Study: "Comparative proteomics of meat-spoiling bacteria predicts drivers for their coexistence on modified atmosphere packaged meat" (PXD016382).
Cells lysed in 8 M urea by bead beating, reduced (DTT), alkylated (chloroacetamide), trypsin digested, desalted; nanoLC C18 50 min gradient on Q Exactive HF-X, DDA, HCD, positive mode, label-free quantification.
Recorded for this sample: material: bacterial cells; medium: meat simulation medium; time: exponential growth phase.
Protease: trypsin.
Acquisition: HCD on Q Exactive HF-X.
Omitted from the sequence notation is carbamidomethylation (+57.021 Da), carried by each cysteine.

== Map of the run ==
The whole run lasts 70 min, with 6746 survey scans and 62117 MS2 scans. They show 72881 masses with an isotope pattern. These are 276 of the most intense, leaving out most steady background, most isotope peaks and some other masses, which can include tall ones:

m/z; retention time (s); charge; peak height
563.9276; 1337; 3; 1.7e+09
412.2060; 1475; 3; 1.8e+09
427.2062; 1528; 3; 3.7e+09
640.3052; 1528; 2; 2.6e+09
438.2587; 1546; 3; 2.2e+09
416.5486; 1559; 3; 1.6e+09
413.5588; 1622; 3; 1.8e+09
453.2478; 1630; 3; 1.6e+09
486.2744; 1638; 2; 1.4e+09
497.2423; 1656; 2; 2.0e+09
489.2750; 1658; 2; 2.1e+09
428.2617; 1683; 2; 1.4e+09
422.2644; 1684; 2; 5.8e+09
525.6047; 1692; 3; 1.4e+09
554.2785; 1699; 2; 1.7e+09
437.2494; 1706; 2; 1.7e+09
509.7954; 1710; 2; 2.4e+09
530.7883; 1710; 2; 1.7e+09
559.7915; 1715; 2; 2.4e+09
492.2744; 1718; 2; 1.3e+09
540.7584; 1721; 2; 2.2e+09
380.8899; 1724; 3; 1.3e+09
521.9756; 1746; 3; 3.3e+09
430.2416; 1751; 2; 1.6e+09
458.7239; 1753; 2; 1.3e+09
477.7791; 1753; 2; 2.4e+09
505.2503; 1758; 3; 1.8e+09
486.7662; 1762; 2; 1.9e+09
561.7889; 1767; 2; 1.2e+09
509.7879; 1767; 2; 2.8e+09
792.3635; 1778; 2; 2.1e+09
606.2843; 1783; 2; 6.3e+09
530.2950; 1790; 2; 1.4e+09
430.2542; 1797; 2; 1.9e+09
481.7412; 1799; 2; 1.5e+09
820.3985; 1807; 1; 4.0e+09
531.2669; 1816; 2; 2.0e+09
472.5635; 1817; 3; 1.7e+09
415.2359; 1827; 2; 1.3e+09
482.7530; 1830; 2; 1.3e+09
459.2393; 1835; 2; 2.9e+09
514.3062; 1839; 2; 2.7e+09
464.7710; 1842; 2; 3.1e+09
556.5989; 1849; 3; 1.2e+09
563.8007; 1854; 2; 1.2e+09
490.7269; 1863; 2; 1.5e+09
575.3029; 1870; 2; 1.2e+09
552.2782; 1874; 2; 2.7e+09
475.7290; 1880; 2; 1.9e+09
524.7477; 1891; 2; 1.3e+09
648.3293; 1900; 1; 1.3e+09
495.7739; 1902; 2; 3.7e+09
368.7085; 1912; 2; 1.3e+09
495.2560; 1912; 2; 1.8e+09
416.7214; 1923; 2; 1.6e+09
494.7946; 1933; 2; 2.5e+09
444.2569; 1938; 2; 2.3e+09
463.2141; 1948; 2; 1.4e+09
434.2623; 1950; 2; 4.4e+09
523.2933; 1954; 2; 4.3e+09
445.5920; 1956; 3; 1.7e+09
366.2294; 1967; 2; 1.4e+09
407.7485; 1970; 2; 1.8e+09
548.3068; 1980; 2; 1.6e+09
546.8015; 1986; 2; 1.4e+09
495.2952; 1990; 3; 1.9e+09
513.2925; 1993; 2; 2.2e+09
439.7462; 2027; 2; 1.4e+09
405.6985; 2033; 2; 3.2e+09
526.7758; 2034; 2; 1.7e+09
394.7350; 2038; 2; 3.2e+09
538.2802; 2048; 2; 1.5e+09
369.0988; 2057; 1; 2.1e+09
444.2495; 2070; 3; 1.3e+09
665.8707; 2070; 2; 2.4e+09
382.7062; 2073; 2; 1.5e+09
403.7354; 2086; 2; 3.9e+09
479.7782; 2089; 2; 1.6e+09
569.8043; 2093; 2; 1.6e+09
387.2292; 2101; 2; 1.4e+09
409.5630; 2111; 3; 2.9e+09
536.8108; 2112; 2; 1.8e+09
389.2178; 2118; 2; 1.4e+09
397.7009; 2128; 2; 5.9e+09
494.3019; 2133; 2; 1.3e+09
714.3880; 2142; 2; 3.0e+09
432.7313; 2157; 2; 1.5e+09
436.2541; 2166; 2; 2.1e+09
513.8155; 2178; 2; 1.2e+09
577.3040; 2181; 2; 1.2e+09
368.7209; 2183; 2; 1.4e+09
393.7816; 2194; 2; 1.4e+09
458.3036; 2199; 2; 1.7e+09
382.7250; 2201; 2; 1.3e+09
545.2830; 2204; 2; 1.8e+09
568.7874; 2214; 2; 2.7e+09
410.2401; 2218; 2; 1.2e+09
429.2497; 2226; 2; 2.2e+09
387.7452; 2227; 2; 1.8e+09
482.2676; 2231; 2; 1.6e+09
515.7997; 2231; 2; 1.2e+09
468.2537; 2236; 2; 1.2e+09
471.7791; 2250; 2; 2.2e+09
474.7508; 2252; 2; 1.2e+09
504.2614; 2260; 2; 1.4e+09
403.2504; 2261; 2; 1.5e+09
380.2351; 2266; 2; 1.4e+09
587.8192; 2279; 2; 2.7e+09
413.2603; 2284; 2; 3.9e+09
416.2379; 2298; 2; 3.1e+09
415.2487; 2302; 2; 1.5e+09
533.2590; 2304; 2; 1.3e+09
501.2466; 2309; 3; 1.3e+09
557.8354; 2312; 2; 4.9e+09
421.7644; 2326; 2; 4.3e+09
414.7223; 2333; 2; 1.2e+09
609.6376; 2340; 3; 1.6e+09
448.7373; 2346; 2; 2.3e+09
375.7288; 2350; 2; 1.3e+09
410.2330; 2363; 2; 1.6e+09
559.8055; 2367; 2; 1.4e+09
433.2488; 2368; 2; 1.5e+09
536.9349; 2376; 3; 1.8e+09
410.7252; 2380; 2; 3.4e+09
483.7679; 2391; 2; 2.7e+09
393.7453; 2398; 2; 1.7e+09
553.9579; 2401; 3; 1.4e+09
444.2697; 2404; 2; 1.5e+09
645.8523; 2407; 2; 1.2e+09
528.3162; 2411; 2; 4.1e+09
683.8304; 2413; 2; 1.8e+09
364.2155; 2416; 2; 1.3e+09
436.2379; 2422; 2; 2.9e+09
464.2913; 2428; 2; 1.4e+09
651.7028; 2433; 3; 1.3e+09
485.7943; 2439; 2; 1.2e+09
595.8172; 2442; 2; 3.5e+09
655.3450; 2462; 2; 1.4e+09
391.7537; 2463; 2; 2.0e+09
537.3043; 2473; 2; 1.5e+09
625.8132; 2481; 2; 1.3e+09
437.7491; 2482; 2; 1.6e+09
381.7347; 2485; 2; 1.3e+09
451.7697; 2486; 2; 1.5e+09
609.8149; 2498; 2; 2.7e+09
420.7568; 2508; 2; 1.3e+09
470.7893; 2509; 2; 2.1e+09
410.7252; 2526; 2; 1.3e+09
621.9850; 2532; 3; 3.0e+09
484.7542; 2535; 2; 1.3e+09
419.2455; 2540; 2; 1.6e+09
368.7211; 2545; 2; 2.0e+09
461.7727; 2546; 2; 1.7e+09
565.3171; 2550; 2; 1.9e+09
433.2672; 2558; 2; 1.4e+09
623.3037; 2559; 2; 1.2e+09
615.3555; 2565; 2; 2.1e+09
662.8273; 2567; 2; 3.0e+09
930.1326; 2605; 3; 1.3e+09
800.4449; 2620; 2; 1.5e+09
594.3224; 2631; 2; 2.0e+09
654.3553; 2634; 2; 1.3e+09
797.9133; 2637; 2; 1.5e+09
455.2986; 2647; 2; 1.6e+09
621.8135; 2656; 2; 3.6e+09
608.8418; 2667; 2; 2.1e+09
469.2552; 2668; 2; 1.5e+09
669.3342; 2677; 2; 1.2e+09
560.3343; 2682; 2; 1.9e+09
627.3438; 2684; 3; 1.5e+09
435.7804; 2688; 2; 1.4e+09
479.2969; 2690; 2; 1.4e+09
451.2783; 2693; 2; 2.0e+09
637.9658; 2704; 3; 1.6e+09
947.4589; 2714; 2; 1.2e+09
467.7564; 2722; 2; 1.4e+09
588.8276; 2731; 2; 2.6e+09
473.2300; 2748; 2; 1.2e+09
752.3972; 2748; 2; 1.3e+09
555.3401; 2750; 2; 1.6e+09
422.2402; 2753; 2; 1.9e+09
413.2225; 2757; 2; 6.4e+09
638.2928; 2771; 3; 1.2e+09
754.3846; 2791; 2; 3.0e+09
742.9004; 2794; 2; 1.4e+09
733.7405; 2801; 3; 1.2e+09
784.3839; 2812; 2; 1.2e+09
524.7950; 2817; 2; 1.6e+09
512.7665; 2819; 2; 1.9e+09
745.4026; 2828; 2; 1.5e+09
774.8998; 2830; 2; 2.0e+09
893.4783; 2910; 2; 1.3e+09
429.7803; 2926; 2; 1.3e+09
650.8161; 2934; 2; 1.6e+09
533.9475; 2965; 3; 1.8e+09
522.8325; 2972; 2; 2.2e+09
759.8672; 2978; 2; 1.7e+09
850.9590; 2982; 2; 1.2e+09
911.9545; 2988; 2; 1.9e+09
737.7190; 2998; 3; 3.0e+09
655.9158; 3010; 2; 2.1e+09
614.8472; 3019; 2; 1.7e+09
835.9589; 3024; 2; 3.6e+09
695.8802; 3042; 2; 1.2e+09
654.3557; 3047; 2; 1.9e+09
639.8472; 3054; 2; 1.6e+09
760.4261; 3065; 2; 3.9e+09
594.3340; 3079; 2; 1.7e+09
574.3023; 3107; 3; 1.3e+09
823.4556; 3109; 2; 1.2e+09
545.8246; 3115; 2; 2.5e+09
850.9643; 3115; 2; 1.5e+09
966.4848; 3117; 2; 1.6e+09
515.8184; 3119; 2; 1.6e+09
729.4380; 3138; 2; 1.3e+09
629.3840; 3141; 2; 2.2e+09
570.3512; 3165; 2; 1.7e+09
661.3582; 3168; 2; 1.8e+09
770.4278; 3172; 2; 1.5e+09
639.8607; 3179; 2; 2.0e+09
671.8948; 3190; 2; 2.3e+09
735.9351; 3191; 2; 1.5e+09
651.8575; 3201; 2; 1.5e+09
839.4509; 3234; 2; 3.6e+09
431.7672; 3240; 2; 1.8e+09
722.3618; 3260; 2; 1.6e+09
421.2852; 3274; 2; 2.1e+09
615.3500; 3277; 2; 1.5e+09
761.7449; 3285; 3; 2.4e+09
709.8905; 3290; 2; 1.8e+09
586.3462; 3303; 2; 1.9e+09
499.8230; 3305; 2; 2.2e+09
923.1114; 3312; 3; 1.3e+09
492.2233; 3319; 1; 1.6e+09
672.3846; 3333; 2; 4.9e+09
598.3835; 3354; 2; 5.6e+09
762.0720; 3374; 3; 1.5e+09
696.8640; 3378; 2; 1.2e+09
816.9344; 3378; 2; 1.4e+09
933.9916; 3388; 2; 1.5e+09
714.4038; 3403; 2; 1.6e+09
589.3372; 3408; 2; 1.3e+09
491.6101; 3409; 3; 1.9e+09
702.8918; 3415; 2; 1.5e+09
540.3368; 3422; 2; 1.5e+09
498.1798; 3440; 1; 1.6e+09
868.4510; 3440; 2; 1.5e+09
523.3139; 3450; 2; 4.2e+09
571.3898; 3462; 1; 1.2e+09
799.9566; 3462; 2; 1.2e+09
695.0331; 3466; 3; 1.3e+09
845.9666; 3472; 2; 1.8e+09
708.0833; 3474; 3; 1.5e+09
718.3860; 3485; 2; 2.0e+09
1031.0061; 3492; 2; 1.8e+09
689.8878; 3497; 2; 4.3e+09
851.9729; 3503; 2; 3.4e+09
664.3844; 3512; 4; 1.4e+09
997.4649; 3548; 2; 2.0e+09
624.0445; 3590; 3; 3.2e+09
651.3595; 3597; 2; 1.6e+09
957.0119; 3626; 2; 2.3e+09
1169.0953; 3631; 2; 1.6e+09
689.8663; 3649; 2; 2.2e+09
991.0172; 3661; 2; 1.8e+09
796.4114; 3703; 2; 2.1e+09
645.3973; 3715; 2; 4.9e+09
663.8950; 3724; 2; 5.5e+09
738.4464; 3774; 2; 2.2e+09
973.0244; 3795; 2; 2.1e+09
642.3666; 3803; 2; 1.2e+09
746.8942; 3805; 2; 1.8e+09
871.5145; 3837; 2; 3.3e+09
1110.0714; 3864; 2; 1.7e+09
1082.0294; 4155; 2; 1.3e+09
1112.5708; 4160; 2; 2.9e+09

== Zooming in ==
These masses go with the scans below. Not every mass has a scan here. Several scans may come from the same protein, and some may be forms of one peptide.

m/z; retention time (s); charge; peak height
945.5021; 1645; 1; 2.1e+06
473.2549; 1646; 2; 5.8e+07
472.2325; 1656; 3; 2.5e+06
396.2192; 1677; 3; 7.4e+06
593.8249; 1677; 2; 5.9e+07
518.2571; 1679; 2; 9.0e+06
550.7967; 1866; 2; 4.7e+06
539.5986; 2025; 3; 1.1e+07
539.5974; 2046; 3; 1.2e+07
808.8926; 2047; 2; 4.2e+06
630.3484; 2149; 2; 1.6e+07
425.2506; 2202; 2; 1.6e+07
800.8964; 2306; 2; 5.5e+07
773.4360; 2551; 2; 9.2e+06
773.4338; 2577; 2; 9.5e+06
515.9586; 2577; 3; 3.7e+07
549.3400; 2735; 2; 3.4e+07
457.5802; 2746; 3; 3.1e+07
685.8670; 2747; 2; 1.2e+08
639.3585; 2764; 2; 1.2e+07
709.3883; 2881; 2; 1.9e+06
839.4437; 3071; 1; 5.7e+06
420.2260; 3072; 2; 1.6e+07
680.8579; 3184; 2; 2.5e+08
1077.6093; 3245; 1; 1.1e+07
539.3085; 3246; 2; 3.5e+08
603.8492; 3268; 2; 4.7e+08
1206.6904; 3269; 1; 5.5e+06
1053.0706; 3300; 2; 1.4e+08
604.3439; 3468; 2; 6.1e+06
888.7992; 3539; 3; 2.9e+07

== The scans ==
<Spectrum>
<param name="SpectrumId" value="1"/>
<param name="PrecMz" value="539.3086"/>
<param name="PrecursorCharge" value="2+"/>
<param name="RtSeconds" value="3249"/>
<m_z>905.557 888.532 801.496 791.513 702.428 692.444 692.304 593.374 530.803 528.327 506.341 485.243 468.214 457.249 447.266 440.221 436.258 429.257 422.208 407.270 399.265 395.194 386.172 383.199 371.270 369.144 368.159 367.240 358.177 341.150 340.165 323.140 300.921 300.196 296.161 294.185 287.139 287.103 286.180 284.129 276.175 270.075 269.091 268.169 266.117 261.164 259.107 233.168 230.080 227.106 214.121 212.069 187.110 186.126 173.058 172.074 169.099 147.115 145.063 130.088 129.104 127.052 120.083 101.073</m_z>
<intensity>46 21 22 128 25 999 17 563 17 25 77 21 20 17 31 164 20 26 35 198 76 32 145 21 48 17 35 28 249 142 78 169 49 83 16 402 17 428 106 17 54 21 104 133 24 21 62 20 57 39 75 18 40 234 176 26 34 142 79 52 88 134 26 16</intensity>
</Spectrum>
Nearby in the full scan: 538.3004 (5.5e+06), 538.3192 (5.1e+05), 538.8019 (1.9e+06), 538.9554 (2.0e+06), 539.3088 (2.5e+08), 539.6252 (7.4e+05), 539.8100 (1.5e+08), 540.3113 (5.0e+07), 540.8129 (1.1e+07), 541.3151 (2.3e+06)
Suggested sequence: GDNVVSVIFK
Confidence in the match: 0.99
Alternative assignments: n/a
Matched peaks:
immonium F	120.083
y1-18	129.104
y1-17	130.088
a2	145.063
y1	147.115
int. VS-18	169.099
b2	173.058
int. NV-28	186.126
int. VS	187.110
int. NV	214.121
int. DN	230.080
int. IF-28	233.168
a3	259.107
int. IF	261.164
int. VVS-18	268.169
b3-18	269.091
b3-17	270.075
y2-18	276.175
int. VVS	286.180
b3	287.103
y2	294.185
int. SVI	300.196
a4	358.177
b4-18	368.159
b4-17	369.144
b4	386.172
int. VSVI	399.265
y3	407.270
int. SVIF	447.266
a5	457.249
b5-17	468.214
b5	485.243
y4	506.341
y5	593.374
y6	692.444
y7	791.513
y8-17	888.532
y8	905.557

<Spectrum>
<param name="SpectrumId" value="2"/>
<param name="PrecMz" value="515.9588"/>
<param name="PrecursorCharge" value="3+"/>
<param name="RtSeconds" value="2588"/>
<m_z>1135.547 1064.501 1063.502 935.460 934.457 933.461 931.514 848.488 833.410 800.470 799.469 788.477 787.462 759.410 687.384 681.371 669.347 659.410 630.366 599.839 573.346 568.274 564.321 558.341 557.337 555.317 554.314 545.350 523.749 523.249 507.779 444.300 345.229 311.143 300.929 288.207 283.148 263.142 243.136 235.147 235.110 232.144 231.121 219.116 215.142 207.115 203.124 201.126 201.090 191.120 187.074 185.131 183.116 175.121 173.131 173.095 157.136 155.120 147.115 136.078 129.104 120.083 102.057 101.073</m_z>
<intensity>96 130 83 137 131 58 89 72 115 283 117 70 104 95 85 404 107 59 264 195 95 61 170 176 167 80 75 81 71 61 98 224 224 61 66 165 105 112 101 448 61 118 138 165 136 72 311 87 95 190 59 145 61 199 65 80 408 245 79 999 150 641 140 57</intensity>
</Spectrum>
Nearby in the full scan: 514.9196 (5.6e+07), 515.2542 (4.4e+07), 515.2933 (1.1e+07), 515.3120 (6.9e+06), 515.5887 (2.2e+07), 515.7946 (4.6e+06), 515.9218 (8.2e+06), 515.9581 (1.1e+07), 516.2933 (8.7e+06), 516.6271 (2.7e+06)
Suggested sequence: KLGFVGGQEGEVIGR
Confidence in the match: 0.99
Alternative assignments: n/a
Matched peaks:
immonium Q	101.073
immonium E	102.057
immonium F	120.083
y1	175.121
y2	232.144
y3	345.229
y4	444.300
b5	545.350
y5	573.346
y6	630.366
y7	759.410
b8	787.462

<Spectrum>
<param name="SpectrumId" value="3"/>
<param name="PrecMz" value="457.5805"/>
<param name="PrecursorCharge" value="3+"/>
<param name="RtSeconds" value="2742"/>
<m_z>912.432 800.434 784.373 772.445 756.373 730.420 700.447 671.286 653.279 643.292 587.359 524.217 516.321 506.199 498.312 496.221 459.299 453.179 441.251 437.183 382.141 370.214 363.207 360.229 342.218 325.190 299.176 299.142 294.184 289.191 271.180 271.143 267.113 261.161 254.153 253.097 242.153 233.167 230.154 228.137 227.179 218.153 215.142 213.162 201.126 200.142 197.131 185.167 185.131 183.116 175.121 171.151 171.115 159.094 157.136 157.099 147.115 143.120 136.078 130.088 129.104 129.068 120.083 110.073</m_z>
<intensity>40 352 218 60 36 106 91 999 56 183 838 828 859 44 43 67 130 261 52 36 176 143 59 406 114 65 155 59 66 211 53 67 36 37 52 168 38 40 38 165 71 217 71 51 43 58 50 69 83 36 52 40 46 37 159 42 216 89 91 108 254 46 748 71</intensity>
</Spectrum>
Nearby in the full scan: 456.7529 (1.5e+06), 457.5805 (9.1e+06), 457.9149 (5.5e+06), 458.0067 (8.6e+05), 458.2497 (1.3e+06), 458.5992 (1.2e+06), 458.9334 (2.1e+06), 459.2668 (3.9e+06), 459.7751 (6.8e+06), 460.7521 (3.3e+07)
Suggested sequence: DHEAAFLAGVAAAK
Confidence in the match: 0.99
Alternative assignments: n/a
Matched peaks:
immonium H	110.073
immonium F	120.083
int. AG	129.068
y1-18	129.104
y1-17	130.088
int. VA-28	143.120
y1	147.115
int. GV	157.099
int. LA-28	157.136
int. VA	171.115
int. LA	185.131
y2-18	200.142
y2-17	201.126
y2	218.153
int. AGV	228.137
y5(2+)	230.154
int. LAG	242.153
b2	253.097
int. HE	267.113
y3-18	271.180
y3	289.191
y7(2+)	294.184
int. AGVA	299.176
y4-18	342.218
y4	360.229
b3	382.141
b4	453.179
y5	459.299
a5	496.221
y6	516.321
b5	524.217
y7	587.359
a6	643.292
b6-18	653.279
b6	671.286
y8	700.447
a7	756.373
b7	784.373
b9	912.432

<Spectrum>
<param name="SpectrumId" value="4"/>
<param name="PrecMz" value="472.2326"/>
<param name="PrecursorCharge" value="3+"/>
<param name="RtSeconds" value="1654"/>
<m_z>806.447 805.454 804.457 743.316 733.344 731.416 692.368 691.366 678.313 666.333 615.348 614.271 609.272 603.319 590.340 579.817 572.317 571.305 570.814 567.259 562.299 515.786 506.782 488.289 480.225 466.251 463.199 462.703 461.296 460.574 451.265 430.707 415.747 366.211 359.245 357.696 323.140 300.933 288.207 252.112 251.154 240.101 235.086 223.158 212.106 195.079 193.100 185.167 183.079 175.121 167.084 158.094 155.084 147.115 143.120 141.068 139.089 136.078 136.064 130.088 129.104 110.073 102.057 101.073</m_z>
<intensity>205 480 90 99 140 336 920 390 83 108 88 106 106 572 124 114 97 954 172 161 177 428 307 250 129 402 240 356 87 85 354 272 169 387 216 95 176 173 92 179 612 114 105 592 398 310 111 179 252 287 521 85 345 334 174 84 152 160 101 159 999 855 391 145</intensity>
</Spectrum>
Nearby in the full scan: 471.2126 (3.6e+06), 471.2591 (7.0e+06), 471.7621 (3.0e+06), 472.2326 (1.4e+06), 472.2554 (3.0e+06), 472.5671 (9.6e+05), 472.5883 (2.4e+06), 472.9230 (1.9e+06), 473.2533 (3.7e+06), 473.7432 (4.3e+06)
Suggested sequence: NHLDESEEWKK
Confidence in the match: 0.90
Alternative assignments: n/a
Matched peaks:
immonium E	102.057
immonium H	110.073
y1-18	129.104
y1-17	130.088
y1	147.115
b2-17	235.086
b2	252.112
y3	461.296
b4-17	463.199
b4	480.225
y4	590.340
b5	609.272

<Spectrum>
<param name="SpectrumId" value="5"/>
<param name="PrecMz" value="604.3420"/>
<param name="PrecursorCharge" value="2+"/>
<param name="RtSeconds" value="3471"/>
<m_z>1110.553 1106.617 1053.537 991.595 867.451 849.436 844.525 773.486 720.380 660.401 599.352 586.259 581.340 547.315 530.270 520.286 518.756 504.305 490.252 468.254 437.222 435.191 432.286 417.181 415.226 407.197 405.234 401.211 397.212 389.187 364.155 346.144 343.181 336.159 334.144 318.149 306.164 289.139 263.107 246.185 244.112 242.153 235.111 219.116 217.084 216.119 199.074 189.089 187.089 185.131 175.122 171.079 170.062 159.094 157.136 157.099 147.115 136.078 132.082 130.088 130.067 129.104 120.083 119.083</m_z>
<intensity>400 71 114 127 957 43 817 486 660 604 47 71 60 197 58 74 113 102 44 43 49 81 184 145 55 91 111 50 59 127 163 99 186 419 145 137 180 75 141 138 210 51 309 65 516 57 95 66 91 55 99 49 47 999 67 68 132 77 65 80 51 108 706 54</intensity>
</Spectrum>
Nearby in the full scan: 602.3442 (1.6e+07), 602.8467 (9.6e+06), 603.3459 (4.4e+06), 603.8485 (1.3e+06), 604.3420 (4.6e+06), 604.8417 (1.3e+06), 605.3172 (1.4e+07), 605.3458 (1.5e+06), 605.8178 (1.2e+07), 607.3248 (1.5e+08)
Suggested sequence: TN[Deamidated]FAIIDSVVK
Confidence in the match: 0.99
Alternative assignments: n/a
Matched peaks:
immonium F	120.083
y1-18	129.104
y1-17	130.088
y1	147.115
int. AI-28	157.136
int. AI	185.131
a2	189.089
b2-18	199.074
b2	217.084
int. FA	219.116
int. N[Deamidated]F-28	235.111
y2	246.185
int. N[Deamidated]F	263.107
int. N[Deamidated]FA	334.144
a3	336.159
b3-18	346.144
b3	364.155
int. DSVV	401.211
a4	407.197
int. IDSV	415.226
b4-18	417.181
y4	432.286
b4	435.191
b5-18	530.270
y5	547.315
y6	660.401
y7	773.486
y8	844.525
y9	991.595
y10	1106.617

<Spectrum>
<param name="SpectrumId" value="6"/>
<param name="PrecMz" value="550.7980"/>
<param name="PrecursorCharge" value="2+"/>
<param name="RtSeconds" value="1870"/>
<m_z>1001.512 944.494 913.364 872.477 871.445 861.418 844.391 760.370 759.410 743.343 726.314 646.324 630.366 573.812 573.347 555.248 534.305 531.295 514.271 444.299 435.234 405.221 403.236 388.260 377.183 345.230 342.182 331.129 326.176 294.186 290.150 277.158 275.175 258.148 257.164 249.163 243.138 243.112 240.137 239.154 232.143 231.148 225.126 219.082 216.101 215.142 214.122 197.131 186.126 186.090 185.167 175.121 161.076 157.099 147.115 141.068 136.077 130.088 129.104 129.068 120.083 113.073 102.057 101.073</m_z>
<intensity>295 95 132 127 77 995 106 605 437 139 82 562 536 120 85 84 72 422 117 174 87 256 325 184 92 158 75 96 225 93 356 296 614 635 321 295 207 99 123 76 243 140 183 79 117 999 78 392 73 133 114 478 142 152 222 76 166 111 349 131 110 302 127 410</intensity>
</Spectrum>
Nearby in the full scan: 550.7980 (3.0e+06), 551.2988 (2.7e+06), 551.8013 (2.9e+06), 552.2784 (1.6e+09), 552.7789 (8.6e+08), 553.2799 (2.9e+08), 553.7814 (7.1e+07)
Relative to scan 2, the neutral mass is about 445.27 Da lighter. The peaks in common include scan 2's y1, y2, y3, y4, y5, y6 and y7. Shifted by that mass: that scan's b8 to 342.182 (b4 here).
Suggested sequence: VGGQEGEVIGR
Confidence in the match: 0.99
Alternative assignments: n/a
Matched peaks:
immonium Q	101.073
immonium E	102.057
a2	129.104
b2	157.099
y1	175.121
a3	186.126
b3	214.122
y2	232.143
int. GGQ	243.112
b4	342.182
y3	345.230
y8-18(2+)	435.234
y4	444.299
y5	573.347
y6	630.366
y7	759.410
y9	944.494
y10	1001.512

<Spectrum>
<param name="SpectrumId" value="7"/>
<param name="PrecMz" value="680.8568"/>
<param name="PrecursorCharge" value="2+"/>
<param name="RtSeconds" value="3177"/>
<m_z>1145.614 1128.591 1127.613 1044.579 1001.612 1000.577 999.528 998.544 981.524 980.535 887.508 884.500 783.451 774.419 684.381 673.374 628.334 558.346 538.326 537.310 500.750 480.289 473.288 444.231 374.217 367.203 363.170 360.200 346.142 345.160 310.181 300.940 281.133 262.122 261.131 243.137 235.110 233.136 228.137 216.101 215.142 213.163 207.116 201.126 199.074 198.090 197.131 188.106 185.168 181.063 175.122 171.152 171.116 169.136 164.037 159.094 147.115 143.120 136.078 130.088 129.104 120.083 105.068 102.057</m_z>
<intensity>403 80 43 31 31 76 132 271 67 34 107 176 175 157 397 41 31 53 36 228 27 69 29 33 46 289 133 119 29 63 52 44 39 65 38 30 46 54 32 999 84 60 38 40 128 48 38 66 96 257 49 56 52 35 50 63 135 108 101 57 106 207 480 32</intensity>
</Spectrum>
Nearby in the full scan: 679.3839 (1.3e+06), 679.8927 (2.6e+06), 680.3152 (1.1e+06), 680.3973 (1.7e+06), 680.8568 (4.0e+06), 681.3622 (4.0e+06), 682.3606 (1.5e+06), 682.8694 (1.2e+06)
Suggested sequence: SQFNTVFGIGYK
Confidence in the match: 0.99
Alternative assignments: n/a
Matched peaks:
immonium F	120.083
y1-18	129.104
y1-17	130.088
immonium Y	136.078
int. GI-28	143.120
y1	147.115
int. GI	171.116
a2	188.106
b2-18	198.090
b2-17	199.074
int. TV	201.126
b2	216.101
int. GIG	228.137
int. FN	262.122
y2	310.181
b3-18	345.160
b3-17	346.142
b3	363.170
y3	367.203
y4	480.289
y5	537.310
y11-18(2+)	628.334
y6	684.381
y7	783.451
y8	884.500
y9-18	980.535
y9-17	981.524
y9	998.544
y10-18	1127.613
y10-17	1128.591
y10	1145.614
Probable co-eluting peptide: LVM[Oxidation]LLTDAQAIR/2 at m/z 680.40, with y1 175.122, b2 213.163, b3 360.200, b4 473.288, y5 558.346, y6 673.374, y7 774.419, y8 887.508

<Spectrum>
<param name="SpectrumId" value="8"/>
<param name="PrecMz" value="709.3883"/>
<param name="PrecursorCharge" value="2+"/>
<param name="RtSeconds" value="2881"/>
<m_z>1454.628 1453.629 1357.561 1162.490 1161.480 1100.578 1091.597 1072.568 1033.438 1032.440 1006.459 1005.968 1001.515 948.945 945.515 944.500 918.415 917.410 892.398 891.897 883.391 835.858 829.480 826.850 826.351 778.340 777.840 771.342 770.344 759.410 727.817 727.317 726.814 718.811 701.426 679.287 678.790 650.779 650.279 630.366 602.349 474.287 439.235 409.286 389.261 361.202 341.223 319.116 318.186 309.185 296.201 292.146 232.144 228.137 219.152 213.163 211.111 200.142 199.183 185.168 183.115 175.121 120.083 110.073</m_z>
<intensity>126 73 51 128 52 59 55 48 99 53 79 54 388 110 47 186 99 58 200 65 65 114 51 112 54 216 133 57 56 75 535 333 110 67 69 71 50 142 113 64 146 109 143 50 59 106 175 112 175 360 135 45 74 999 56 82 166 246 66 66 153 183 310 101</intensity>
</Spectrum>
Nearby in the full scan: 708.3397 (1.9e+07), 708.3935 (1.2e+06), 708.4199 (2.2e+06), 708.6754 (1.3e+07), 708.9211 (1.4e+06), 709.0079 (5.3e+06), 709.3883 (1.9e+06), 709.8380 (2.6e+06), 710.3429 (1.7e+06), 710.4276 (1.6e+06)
Against scan 2, the neutral mass is about 128.09 Da lighter. Shared peaks include that scan's y1, y2, y6 and y7.
Suggested sequence: LGFVGGQEGEVIGR
Confidence in the match: 0.90
Alternative assignments: n/a
Matched peaks:
immonium F	120.083
y1	175.121
y2	232.144
b3	318.186
y6	630.366
y7	759.410
y9	944.500
y10	1001.515
y11	1100.578
Probable co-eluting peptide: INILDTPGHEDFSEDTYR/3 at m/z 708.01, with b2 228.137, b3 341.223, y3 439.235, y6 770.344, y7 917.410, y8 1032.440, y9 1161.480

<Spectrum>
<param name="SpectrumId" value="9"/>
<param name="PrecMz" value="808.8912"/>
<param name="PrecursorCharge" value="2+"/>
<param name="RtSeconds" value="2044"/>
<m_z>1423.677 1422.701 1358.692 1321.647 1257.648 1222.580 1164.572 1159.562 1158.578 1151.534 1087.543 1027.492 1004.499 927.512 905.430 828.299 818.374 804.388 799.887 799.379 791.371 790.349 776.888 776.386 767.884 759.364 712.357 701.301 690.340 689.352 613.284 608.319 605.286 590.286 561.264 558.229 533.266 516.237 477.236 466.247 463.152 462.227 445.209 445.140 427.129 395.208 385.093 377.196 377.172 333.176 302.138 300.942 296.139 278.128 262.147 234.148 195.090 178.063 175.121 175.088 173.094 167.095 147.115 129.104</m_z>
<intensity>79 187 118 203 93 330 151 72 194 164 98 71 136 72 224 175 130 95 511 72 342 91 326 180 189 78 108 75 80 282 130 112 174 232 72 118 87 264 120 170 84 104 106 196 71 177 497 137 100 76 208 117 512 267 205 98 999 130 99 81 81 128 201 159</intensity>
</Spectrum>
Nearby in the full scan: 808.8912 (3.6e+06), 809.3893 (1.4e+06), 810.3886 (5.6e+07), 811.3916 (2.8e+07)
Suggested sequence: GHTVAM[Oxidation]VTDVGGVDDK
Confidence in the match: 0.99
Alternative assignments: n/a
Matched peaks:
y1-18	129.104
y1	147.115
a2	167.095
b2	195.090
y2	262.147
b3-18	278.128
b3	296.139
y3	377.172
b4-18	377.196
b4	395.208
b5	466.247
y5-17	516.237
y5	533.266
y6	590.286
b6	613.284
y7	689.352
b7	712.357
parent-64(2+)	776.888
parent-18(2+)	799.887
y8	804.388
y9	905.430
y10	1004.499
b10	1027.492
y11-64	1087.543
y11	1151.534
y12-64	1158.578
y12	1222.580
y13-64	1257.648
y13	1321.647
y14-64	1358.692
y14	1422.701

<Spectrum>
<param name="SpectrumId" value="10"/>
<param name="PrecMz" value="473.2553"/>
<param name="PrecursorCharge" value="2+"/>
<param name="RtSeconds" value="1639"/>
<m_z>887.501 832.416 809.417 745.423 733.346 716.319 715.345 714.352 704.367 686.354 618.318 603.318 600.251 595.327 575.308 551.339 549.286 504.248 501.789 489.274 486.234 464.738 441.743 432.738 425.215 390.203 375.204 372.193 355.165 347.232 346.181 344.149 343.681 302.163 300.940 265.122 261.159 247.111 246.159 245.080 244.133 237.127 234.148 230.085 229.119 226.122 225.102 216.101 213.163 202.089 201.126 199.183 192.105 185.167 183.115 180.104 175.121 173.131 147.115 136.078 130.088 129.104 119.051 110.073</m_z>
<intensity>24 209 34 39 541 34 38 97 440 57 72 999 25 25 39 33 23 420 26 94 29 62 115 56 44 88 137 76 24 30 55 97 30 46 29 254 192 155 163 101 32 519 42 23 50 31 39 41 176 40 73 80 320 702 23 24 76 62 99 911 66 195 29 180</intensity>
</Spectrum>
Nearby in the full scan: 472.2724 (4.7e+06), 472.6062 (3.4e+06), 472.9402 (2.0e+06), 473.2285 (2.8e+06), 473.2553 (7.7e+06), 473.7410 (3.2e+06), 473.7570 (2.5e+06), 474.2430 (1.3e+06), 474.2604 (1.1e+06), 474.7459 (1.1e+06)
Suggested sequence: IVDEVENK
Confidence in the match: 0.99
Alternative assignments: n/a
Matched peaks:
y1-18	129.104
y1-17	130.088
y1	147.115
a2	185.167
b2	213.163
y2-17	244.133
y2	261.159
int. VDE	344.149
y3-18	372.193
y3	390.203
parent-17(2+)	464.738
y4	489.274
y5	618.318
y6-17	716.319
y6	733.346
y7	832.416

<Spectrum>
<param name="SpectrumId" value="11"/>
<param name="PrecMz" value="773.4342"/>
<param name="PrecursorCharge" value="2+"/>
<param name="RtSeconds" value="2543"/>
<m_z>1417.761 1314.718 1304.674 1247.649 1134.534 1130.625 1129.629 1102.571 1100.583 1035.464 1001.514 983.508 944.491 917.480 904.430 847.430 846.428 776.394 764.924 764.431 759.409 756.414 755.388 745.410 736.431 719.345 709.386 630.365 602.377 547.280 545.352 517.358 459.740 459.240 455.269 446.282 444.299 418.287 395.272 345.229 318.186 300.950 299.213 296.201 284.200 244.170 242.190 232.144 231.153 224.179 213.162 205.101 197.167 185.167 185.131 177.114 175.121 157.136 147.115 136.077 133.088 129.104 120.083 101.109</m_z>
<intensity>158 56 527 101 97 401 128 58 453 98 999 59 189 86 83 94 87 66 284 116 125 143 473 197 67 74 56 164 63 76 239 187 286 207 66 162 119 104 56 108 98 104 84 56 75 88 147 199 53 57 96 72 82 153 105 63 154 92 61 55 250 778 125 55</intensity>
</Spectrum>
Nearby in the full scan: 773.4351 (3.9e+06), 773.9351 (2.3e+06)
Same neutral mass as scan 2, in a different charge state. Recurring here: scan 2's b5, y1, y2, y3, y4, y6 and y7.
Suggested sequence: KLGFVGGQEGEVIGR
Confidence in the match: 0.99
Alternative assignments: n/a
Matched peaks:
a1	101.109
immonium F	120.083
y1	175.121
int. VI-28	185.167
int. GF	205.101
int. VI	213.162
b2-18	224.179
y2	232.144
b2	242.190
b3	299.213
int. LGF	318.186
y3	345.229
a4	418.287
y4	444.299
b4	446.282
a5	517.358
b5	545.352
b6	602.377
y6	630.365
y14(2+)	709.386
y7	759.409
parent-18(2+)	764.431
parent-17(2+)	764.924
y9	944.491
y10-18	983.508
y10	1001.514
y11	1100.583
b11	1102.571
y12	1247.649
y13	1304.674
b13	1314.718
y14	1417.761

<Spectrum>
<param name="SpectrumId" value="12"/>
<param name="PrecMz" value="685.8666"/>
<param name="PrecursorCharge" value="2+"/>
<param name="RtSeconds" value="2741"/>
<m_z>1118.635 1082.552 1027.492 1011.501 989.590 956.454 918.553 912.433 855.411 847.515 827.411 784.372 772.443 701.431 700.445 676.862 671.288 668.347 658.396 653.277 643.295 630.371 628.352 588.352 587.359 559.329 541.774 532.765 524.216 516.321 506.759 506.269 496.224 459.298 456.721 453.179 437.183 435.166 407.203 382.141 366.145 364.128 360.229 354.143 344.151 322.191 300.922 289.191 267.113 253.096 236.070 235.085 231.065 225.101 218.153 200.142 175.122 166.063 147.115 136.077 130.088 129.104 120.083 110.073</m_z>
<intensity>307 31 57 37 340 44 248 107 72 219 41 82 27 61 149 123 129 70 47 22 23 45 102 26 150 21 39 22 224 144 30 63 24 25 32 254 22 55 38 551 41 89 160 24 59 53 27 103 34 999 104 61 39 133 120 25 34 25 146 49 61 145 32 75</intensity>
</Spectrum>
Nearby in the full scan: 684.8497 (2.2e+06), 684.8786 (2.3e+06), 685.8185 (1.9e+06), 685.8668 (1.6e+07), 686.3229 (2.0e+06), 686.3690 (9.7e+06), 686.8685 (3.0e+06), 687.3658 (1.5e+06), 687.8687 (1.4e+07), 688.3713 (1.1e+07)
The same neutral mass as scan 3, at another charge and at about the same time. Recurring here: scan 3's y1, y2, y3, y4, y5, y6, y7 and y8.
Suggested sequence: DHEAAFLAGVAAAK
Confidence in the match: 0.99
Alternative assignments: n/a
Matched peaks:
immonium H	110.073
immonium F	120.083
y1-18	129.104
y1-17	130.088
y1	147.115
y2-18	200.142
y2	218.153
a2	225.101
b2-18	235.085
b2	253.096
int. HE	267.113
y3	289.191
a3	354.143
y4	360.229
b3-18	364.128
b3	382.141
b4-18	435.166
b4	453.179
b9(2+)	456.721
y5	459.298
a5	496.224
y6	516.321
b5	524.216
b11-18(2+)	532.765
b11(2+)	541.774
y7	587.359
y13(2+)	628.352
a6	643.295
b6-18	653.277
b6	671.288
parent-18(2+)	676.862
y8	700.445
b7	784.372
a8	827.411
y9	847.515
b8	855.411
b9	912.433
y10	918.553
y11	989.590
b10	1011.501
y12	1118.635

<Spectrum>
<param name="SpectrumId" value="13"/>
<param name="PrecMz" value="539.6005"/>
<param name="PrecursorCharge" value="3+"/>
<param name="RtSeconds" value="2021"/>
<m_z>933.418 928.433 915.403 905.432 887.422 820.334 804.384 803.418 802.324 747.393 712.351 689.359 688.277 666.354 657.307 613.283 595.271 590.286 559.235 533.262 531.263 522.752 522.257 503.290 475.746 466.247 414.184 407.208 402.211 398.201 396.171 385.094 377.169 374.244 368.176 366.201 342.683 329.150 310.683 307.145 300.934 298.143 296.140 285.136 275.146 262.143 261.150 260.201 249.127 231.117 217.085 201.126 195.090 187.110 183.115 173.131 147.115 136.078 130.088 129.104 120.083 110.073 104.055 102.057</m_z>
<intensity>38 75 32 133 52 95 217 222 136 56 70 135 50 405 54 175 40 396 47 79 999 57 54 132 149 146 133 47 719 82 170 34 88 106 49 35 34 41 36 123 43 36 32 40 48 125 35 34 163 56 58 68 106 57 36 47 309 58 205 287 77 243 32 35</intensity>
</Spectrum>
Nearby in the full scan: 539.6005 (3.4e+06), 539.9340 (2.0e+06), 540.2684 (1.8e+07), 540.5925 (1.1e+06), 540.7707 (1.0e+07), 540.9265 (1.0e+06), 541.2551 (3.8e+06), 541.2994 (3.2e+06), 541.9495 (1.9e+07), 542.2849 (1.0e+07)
The same neutral mass as scan 9, at another charge and at about the same time. The peaks in common include that scan's y1, y2, y3, y5, y6, y7, y8 and y9.
Suggested sequence: GHTVAM[Oxidation]VTDVGGVDDK
Confidence in the match: 0.99
Alternative assignments: n/a
Matched peaks:
immonium M	104.055
immonium H	110.073
y1-18	129.104
y1-17	130.088
y1	147.115
b2	195.090
y2	262.143
b3	296.140
b6-18(2+)	298.143
b6(2+)	307.145
int. DVGG	329.150
y3	377.169
b8-18(2+)	398.201
b8(2+)	407.208
b5	466.247
y5	533.262
y6	590.286
b6-18	595.271
b6	613.283
y7	689.359
b7	712.351
y8	804.384
y9-18	887.422
y9	905.432
b9	928.433

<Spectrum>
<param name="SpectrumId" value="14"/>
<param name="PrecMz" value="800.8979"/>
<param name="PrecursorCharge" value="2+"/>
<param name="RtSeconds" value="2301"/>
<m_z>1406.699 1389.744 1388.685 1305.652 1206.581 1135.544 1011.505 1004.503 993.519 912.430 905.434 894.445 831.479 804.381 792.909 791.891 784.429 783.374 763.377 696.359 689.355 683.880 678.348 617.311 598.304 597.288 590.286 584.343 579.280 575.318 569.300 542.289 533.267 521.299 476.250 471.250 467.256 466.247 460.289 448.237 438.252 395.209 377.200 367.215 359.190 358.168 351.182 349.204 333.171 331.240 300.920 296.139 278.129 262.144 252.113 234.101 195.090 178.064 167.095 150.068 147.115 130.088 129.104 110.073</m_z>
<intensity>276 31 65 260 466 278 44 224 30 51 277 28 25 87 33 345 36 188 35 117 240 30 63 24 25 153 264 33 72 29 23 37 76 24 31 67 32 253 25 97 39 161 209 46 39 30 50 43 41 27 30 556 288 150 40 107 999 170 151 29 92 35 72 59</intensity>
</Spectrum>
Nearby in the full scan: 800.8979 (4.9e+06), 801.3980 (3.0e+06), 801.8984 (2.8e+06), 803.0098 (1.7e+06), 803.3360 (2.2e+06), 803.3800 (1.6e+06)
Compared with scan 9, the neutral mass is about 15.99 Da lighter. Recurring here: scan 9's y1, y2, y5, y6, y7, y8, y9 and y10. Shifted by that mass: that scan's b6 to 597.288, b7 to 696.359, b10 to 1011.505, y11 to 1135.544, y12 to 1206.581.
Suggested sequence: GHTVAMVTDVGGVDDK
Confidence in the match: 0.99
Alternative assignments: n/a
Matched peaks:
immonium H	110.073
y1-18	129.104
y1-17	130.088
y1	147.115
a2	167.095
b2	195.090
y2	262.144
b3-18	278.129
b3	296.139
a4	367.215
b4-18	377.200
b4	395.209
a5	438.252
b5-18	448.237
b5	466.247
y5	533.267
b6-18	579.280
y6	590.286
b6	597.288
b7-18	678.348
y7	689.355
b7	696.359
y15-18(2+)	763.377
parent-18(2+)	791.891
y8	804.381
y9	905.434
b9	912.430
y10	1004.503
b10	1011.505
y11	1135.544
y12	1206.581
y13	1305.652
y14-18	1388.685
y14	1406.699

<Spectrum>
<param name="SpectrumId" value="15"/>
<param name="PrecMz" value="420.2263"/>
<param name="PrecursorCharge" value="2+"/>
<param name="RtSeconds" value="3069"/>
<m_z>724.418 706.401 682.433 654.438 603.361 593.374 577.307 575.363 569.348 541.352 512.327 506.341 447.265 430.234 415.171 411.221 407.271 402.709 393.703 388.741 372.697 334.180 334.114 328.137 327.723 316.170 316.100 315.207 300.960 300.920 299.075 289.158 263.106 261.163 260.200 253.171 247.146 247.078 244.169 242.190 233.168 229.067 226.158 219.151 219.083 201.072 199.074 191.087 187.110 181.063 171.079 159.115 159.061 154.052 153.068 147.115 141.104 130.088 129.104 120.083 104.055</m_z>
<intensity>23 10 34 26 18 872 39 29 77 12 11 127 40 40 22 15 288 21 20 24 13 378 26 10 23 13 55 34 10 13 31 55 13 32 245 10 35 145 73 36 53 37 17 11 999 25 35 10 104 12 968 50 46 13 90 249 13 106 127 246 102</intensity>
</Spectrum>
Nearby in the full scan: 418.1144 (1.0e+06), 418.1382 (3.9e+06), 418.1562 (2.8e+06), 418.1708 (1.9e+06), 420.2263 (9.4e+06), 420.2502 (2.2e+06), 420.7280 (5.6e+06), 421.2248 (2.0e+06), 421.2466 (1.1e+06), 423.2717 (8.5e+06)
Suggested sequence: DMSVFLK
Confidence in the match: 0.99
Alternative assignments: n/a
Matched peaks:
immonium M	104.055
immonium F	120.083
y1-18	129.104
y1-17	130.088
y1	147.115
int. SV-28	159.115
int. SV	187.110
a2	219.083
int. VF-28	219.151
b2-18	229.067
int. FL-28	233.168
y2-18	242.190
b2	247.078
int. VF	247.146
y2	260.200
int. FL	261.163
b3-18	316.100
int. SVF-18	316.170
b3	334.114
int. SVF	334.180
y3	407.271
parent-18(2+)	411.221
b4-18	415.171
int. SVFL	447.265
y4	506.341
y5-18	575.363
y5	593.374
y6-18	706.401
y6	724.418

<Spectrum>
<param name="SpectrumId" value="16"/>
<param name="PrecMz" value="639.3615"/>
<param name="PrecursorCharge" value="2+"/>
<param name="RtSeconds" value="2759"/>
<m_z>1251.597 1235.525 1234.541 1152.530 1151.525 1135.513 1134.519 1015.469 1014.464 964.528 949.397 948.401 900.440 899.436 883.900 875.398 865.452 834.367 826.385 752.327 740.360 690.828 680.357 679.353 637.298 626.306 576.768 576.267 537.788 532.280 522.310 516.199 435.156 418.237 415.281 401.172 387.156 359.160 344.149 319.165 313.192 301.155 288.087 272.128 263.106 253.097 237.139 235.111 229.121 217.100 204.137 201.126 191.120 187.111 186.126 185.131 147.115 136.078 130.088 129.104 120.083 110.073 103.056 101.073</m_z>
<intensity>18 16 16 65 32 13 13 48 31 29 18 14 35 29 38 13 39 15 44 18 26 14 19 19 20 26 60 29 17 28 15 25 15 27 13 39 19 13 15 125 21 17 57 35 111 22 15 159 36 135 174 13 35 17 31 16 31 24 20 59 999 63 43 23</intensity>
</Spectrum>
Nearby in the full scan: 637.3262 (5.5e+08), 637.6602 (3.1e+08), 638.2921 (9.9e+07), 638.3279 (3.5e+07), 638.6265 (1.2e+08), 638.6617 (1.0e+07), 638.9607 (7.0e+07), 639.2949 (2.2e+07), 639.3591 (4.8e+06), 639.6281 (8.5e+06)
Suggested sequence: LAQVDEVAYIR as its M+1 isotope
Confidence in the match: 0.40
Alternative assignments: another sequence or form 0.60
Matched peaks:
immonium Q	101.073
immonium Y	136.078
b2	185.131
b3	313.192
y4	522.310
y9-18(2+)	537.788
y7	865.452
y8	964.528

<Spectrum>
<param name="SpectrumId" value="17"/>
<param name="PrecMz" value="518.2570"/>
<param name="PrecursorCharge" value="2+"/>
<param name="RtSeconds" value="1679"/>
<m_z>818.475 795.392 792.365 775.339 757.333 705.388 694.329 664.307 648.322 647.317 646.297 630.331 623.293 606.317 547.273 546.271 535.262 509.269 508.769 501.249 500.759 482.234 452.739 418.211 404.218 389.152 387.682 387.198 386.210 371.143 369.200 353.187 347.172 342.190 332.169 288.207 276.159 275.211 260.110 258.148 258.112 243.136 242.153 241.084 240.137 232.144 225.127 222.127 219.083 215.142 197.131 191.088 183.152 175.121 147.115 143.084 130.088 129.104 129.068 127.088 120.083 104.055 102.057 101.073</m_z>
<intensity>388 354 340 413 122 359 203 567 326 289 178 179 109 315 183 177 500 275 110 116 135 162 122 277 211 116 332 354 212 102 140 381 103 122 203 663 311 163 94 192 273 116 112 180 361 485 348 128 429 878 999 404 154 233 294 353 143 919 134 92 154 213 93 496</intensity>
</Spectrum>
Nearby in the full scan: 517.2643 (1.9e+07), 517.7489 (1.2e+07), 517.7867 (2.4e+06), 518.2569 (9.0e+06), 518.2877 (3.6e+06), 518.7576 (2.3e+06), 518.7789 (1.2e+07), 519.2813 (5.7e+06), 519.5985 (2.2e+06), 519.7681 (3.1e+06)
Suggested sequence: ELQEMQEK as its M+1 isotope
Confidence in the match: 0.99
Alternative assignments: n/a
Matched peaks:
immonium Q	101.073
a1	102.057
immonium M	104.055
y1-18	129.104
y1-17	130.088
y1	147.115
a2	215.142
b2-18	225.127
b2	243.136
y2-18	258.148
y2	276.159
b3-18	353.187
int. QEM-18	371.143
y3-18	386.210
y6-18(2+)	387.682
int. QEM	389.152
y3	404.218
b4-18	482.234
y4	535.262
y5-18	646.297
y5	664.307
y6-17	775.339
y6	792.365

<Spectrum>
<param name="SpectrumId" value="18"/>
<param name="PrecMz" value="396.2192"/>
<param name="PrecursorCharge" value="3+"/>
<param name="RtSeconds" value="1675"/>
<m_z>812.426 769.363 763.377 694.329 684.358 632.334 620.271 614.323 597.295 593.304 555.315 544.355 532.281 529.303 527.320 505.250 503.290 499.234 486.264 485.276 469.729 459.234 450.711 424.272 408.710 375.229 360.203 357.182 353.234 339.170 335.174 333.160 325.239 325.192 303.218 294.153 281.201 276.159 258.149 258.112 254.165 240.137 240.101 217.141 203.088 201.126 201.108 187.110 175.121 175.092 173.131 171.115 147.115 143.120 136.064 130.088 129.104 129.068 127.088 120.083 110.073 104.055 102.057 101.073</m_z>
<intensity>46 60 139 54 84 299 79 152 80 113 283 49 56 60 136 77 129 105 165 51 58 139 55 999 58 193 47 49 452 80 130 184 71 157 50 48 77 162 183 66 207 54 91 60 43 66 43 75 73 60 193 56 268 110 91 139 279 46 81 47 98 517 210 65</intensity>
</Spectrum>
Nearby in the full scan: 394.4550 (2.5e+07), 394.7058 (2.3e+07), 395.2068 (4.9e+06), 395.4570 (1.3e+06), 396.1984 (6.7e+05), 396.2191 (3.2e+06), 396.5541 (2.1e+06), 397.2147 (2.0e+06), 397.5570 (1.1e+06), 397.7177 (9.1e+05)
Suggested sequence: RPVAMEQVEK
Confidence in the match: 0.99
Alternative assignments: n/a
Matched peaks:
immonium Q	101.073
immonium E	102.057
immonium M	104.055
y1-18	129.104
y1-17	130.088
int. VA-28	143.120
y1	147.115
int. VA	171.115
int. AM-28	175.092
int. AM	203.088
int. EQ-18	240.101
b2	254.165
int. EQ	258.112
y2-18	258.149
y2	276.159
a3	325.239
int. EQV-18	339.170
b3	353.234
int. EQV	357.182
y3	375.229
b4	424.272
y4-18	485.276
y4-17	486.264
y4	503.290
a5	527.320
b5	555.315
y5-18	614.323
y5	632.334
b6	684.358
y6	763.377
b7	812.426

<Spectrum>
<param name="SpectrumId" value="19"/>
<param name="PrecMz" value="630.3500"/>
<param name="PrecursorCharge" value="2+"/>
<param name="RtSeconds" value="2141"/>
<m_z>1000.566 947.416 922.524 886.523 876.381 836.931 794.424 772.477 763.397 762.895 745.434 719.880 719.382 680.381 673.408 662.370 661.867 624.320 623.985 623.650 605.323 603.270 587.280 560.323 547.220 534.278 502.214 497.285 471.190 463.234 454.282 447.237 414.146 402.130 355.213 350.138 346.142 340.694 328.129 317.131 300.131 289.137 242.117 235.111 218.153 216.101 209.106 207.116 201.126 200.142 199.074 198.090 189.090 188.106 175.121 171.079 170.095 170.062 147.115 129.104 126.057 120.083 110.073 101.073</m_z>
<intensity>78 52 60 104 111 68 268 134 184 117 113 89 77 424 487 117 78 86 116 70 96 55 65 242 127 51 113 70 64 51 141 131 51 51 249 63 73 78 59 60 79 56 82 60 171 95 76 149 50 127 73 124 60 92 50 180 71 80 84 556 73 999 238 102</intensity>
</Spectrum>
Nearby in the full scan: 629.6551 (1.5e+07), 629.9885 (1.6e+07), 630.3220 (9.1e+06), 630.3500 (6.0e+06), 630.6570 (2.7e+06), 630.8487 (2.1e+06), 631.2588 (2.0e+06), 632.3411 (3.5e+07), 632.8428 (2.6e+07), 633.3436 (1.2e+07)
Suggested sequence: STANNVIINTGR
Confidence in the match: 0.99
Alternative assignments: n/a
Matched peaks:
b2-18	171.079
y1	175.121
b2	189.090
b3-18	242.117
y4	447.237
b5-17	471.190
y5	560.323
y6	673.408
y7	772.477
y8	886.523
y9	1000.566
Probable co-eluting peptide: QSFSDLTDAKNPEVHAK/3 at m/z 629.66, with y1 147.115, b2 216.101, y2 218.153, y3 355.213, y4 454.282, y6 680.381, y7 794.424, y8 922.524

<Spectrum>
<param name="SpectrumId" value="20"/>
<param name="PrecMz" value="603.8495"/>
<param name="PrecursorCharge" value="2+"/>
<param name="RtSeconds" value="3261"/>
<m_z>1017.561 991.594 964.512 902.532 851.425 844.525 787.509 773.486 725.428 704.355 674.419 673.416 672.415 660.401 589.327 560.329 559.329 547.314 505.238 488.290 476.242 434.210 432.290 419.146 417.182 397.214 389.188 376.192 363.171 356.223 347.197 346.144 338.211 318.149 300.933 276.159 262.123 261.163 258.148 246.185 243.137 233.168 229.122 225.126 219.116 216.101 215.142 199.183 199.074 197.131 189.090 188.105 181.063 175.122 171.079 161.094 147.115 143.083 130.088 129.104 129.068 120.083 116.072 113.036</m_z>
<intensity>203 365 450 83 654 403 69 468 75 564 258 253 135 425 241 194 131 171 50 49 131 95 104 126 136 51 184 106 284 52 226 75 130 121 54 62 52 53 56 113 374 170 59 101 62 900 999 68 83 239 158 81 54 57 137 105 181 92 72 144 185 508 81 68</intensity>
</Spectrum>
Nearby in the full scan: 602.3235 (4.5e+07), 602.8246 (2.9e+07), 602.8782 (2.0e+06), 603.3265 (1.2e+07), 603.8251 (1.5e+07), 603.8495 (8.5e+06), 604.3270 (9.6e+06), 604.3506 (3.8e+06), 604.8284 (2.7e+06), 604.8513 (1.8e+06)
Relative to scan 5, the neutral mass is about 0.98 Da lighter. The peaks in common include that scan's y1, y2, y4, y5, y6, y7, y8 and y9. Moved by the same mass: scan 5's b2 to 216.101, b3 to 363.171, b4 to 434.210.
Suggested sequence: TNFAIIDSVVK
Confidence in the match: 0.99
Alternative assignments: n/a
Matched peaks:
immonium F	120.083
y1-18	129.104
y1-17	130.088
y1	147.115
a2	188.105
b2-17	199.074
b2	216.101
y2	246.185
b3-17	346.144
b3	363.171
b4-17	417.182
y4	432.290
b4	434.210
y5	547.314
y6	660.401
y7	773.486
y8	844.525
y9	991.594
Probable co-eluting peptide: EILFDLEAEK/2 at m/z 603.82, with b2 243.137, y2 276.159, y3 347.197, b3 356.223, y4 476.242, y5 589.327, y6 704.355, y7 851.425, y8 964.512

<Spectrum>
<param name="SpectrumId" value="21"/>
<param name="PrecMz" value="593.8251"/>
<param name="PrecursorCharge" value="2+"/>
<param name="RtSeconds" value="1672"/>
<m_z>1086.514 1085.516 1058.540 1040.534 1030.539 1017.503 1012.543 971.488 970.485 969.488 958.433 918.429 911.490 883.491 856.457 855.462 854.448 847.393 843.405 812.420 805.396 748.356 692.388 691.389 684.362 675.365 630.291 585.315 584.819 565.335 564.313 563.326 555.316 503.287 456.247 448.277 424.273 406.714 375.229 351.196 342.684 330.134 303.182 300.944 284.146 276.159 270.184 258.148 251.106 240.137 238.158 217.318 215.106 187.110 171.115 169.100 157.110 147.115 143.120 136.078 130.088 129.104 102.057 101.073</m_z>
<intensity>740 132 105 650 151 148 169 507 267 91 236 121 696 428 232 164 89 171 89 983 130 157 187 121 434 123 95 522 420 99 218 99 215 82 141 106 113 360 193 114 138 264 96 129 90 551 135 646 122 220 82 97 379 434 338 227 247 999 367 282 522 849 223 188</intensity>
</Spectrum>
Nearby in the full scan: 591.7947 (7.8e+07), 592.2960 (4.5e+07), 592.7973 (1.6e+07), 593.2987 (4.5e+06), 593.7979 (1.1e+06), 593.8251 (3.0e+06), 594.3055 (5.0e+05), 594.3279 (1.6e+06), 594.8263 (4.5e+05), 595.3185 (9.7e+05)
The same neutral mass as scan 18, at another charge and at about the same time. The peaks in common include that scan's b4, b5, b6, b7, y1, y2, y3 and y4.
Suggested sequence: RPVAMEQVEK
Confidence in the match: 0.99
Alternative assignments: n/a
Matched peaks:
immonium Q	101.073
immonium E	102.057
y1-18	129.104
y1-17	130.088
int. VA-28	143.120
y1	147.115
int. VA	171.115
y2-18	258.148
y2	276.159
b6(2+)	342.684
y3	375.229
b7(2+)	406.714
b4	424.273
b8(2+)	456.247
y4	503.287
b5	555.316
parent-18(2+)	584.819
parent-17(2+)	585.315
b6	684.362
b7	812.420
a8	883.491
b8	911.490
a9	1012.543
y9	1030.539
b9	1040.534

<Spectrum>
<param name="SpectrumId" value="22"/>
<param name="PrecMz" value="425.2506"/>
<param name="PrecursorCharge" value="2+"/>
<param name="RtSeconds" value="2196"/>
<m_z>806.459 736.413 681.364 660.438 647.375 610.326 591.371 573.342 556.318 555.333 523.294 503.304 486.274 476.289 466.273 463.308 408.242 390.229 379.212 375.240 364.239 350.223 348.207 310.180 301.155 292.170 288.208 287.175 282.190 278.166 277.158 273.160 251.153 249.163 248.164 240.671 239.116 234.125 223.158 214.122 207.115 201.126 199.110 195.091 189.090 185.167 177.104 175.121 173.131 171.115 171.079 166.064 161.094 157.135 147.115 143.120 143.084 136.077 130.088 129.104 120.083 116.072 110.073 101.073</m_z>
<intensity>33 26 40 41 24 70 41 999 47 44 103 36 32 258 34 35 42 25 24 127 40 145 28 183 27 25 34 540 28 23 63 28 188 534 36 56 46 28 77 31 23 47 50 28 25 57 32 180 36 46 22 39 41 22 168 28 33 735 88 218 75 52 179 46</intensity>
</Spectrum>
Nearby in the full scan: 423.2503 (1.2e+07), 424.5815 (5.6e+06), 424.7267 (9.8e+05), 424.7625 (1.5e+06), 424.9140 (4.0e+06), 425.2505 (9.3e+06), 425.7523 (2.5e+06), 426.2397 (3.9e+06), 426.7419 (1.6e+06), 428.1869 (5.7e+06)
Suggested sequence: LYPTSIR
Confidence in the match: 0.99
Alternative assignments: n/a
Matched peaks:
immonium Y	136.077
int. TS-28	161.094
int. TS-18	171.079
int. PT-28	171.115
int. SI-28	173.131
y1	175.121
int. TS	189.090
int. PT	199.110
int. SI	201.126
a2	249.163
b2	277.158
y5-18(2+)	278.166
y5(2+)	287.175
y2	288.208
y3	375.240
y4	476.289
y5-18	555.333
y5-17	556.318
y5	573.342
y6	736.413
Probable co-eluting peptide: VLHIQASGGVYK/3 at m/z 424.58, with y1 147.115, y2 310.180, b3 350.223, b4 463.308, y4 466.273, y5 523.294, b5 591.371, y6 610.326, y7 681.364, b8 806.459

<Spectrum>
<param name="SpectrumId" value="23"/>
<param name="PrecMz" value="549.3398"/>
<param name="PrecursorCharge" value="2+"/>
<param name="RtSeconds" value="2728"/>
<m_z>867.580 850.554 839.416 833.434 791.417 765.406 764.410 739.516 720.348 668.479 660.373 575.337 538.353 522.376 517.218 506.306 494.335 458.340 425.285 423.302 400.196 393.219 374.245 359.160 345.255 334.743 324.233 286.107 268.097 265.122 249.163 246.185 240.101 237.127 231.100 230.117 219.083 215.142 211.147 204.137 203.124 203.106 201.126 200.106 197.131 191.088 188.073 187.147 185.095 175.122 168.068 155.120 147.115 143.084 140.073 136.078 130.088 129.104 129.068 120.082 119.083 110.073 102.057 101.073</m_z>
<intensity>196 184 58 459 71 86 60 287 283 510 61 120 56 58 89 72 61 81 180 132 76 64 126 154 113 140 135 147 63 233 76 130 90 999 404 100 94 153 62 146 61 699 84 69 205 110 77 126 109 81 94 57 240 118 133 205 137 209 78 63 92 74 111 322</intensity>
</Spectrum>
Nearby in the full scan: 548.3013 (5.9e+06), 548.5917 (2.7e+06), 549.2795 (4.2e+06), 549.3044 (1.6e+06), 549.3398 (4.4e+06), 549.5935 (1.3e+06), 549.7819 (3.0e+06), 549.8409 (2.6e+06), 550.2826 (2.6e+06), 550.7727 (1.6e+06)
Suggested sequence: TEQAPLLVVK
Confidence in the match: 0.99
Alternative assignments: n/a
Matched peaks:
immonium Q	101.073
immonium E	102.057
y1-18	129.104
y1-17	130.088
y1	147.115
a2	203.106
b2	231.100
y2	246.185
int. PLL	324.233
y6(2+)	334.743
y3	345.255
b3	359.160
int. PLLV	423.302
y4	458.340
int. PLLVV	522.376
y6	668.479
y7	739.516
y8-17	850.554
y8	867.580

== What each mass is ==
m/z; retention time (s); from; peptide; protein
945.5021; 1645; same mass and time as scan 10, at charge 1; IVDEVENK; nrdR
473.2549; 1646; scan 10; IVDEVENK; nrdR
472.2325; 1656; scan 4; NHLDESEEWKK; MFS transporter (A0AAW8R845)
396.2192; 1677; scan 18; RPVAMEQVEK; nrdR
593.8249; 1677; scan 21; RPVAMEQVEK; nrdR
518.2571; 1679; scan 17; ELQEMQEK as its M+1 isotope; nrdR
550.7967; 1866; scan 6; VGGQEGEVIGR; BMP family ABC transporter substrate-binding protein (A0A2R8A1H4)
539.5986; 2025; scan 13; GHTVAM[Oxidation]VTDVGGVDDK; BMP family ABC transporter substrate-binding protein (A0A2R8A1H4)
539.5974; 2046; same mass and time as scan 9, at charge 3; GHTVAM[Oxidation]VTDVGGVDDK; BMP family ABC transporter substrate-binding protein (A0A2R8A1H4)
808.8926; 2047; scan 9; GHTVAM[Oxidation]VTDVGGVDDK; BMP family ABC transporter substrate-binding protein (A0A2R8A1H4)
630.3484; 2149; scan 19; STANNVIINTGR; MFS transporter (A0AAW8R845)
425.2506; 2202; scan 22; LYPTSIR; MFS transporter (A0AAW8R845)
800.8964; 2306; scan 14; GHTVAMVTDVGGVDDK; BMP family ABC transporter substrate-binding protein (A0A2R8A1H4)
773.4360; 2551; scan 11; KLGFVGGQEGEVIGR; BMP family ABC transporter substrate-binding protein (A0A2R8A1H4)
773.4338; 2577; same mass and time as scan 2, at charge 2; KLGFVGGQEGEVIGR; BMP family ABC transporter substrate-binding protein (A0A2R8A1H4)
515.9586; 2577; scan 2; KLGFVGGQEGEVIGR; BMP family ABC transporter substrate-binding protein (A0A2R8A1H4)
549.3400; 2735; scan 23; TEQAPLLVVK; nrdR
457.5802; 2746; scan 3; DHEAAFLAGVAAAK; BMP family ABC transporter substrate-binding protein (A0A2R8A1H4)
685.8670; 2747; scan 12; DHEAAFLAGVAAAK; BMP family ABC transporter substrate-binding protein (A0A2R8A1H4)
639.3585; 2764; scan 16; LAQVDEVAYIR as its M+1 isotope (only a guess); nrdR, if the peptide is right
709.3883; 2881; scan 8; LGFVGGQEGEVIGR; BMP family ABC transporter substrate-binding protein (A0A2R8A1H4)
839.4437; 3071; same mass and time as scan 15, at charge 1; DMSVFLK; nrdR
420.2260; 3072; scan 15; DMSVFLK; nrdR
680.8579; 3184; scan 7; SQFNTVFGIGYK; BMP family ABC transporter substrate-binding protein (A0A2R8A1H4)
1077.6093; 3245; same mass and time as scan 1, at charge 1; GDNVVSVIFK; BMP family ABC transporter substrate-binding protein (A0A2R8A1H4)
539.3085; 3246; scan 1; GDNVVSVIFK; BMP family ABC transporter substrate-binding protein (A0A2R8A1H4)
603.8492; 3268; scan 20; TNFAIIDSVVK; BMP family ABC transporter substrate-binding protein (A0A2R8A1H4)
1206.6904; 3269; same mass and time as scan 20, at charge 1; TNFAIIDSVVK; BMP family ABC transporter substrate-binding protein (A0A2R8A1H4)
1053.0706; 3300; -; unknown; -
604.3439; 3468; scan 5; TN[Deamidated]FAIIDSVVK; BMP family ABC transporter substrate-binding protein (A0A2R8A1H4)
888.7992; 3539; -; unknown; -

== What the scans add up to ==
- Scans 1, 2, 3, 5, 6, 7, 8, 9, 11, 12, 13, 14 and 20: 8 peptides of BMP family ABC transporter substrate-binding protein (CKN69_12515, A0A2R8A1H4). These scans cover residues 38-53, 100-111, 126-160 and 166-180 of its 347 residues.
- Scans 4, 19 and 22: 3 peptides of MFS transporter (MX635_01580, A0AAW8R845). These scans cover residues 190-200 and 341-359 of its 413 residues.
- Scans 10, 15, 17, 18, 21 and 23: 5 peptides of Transcriptional repressor NrdR (nrdR, A0A2R7ZZ69). These scans cover residues 44-53, 77-94 and 136-150 of its 152 residues. Scan 16 may belong here too.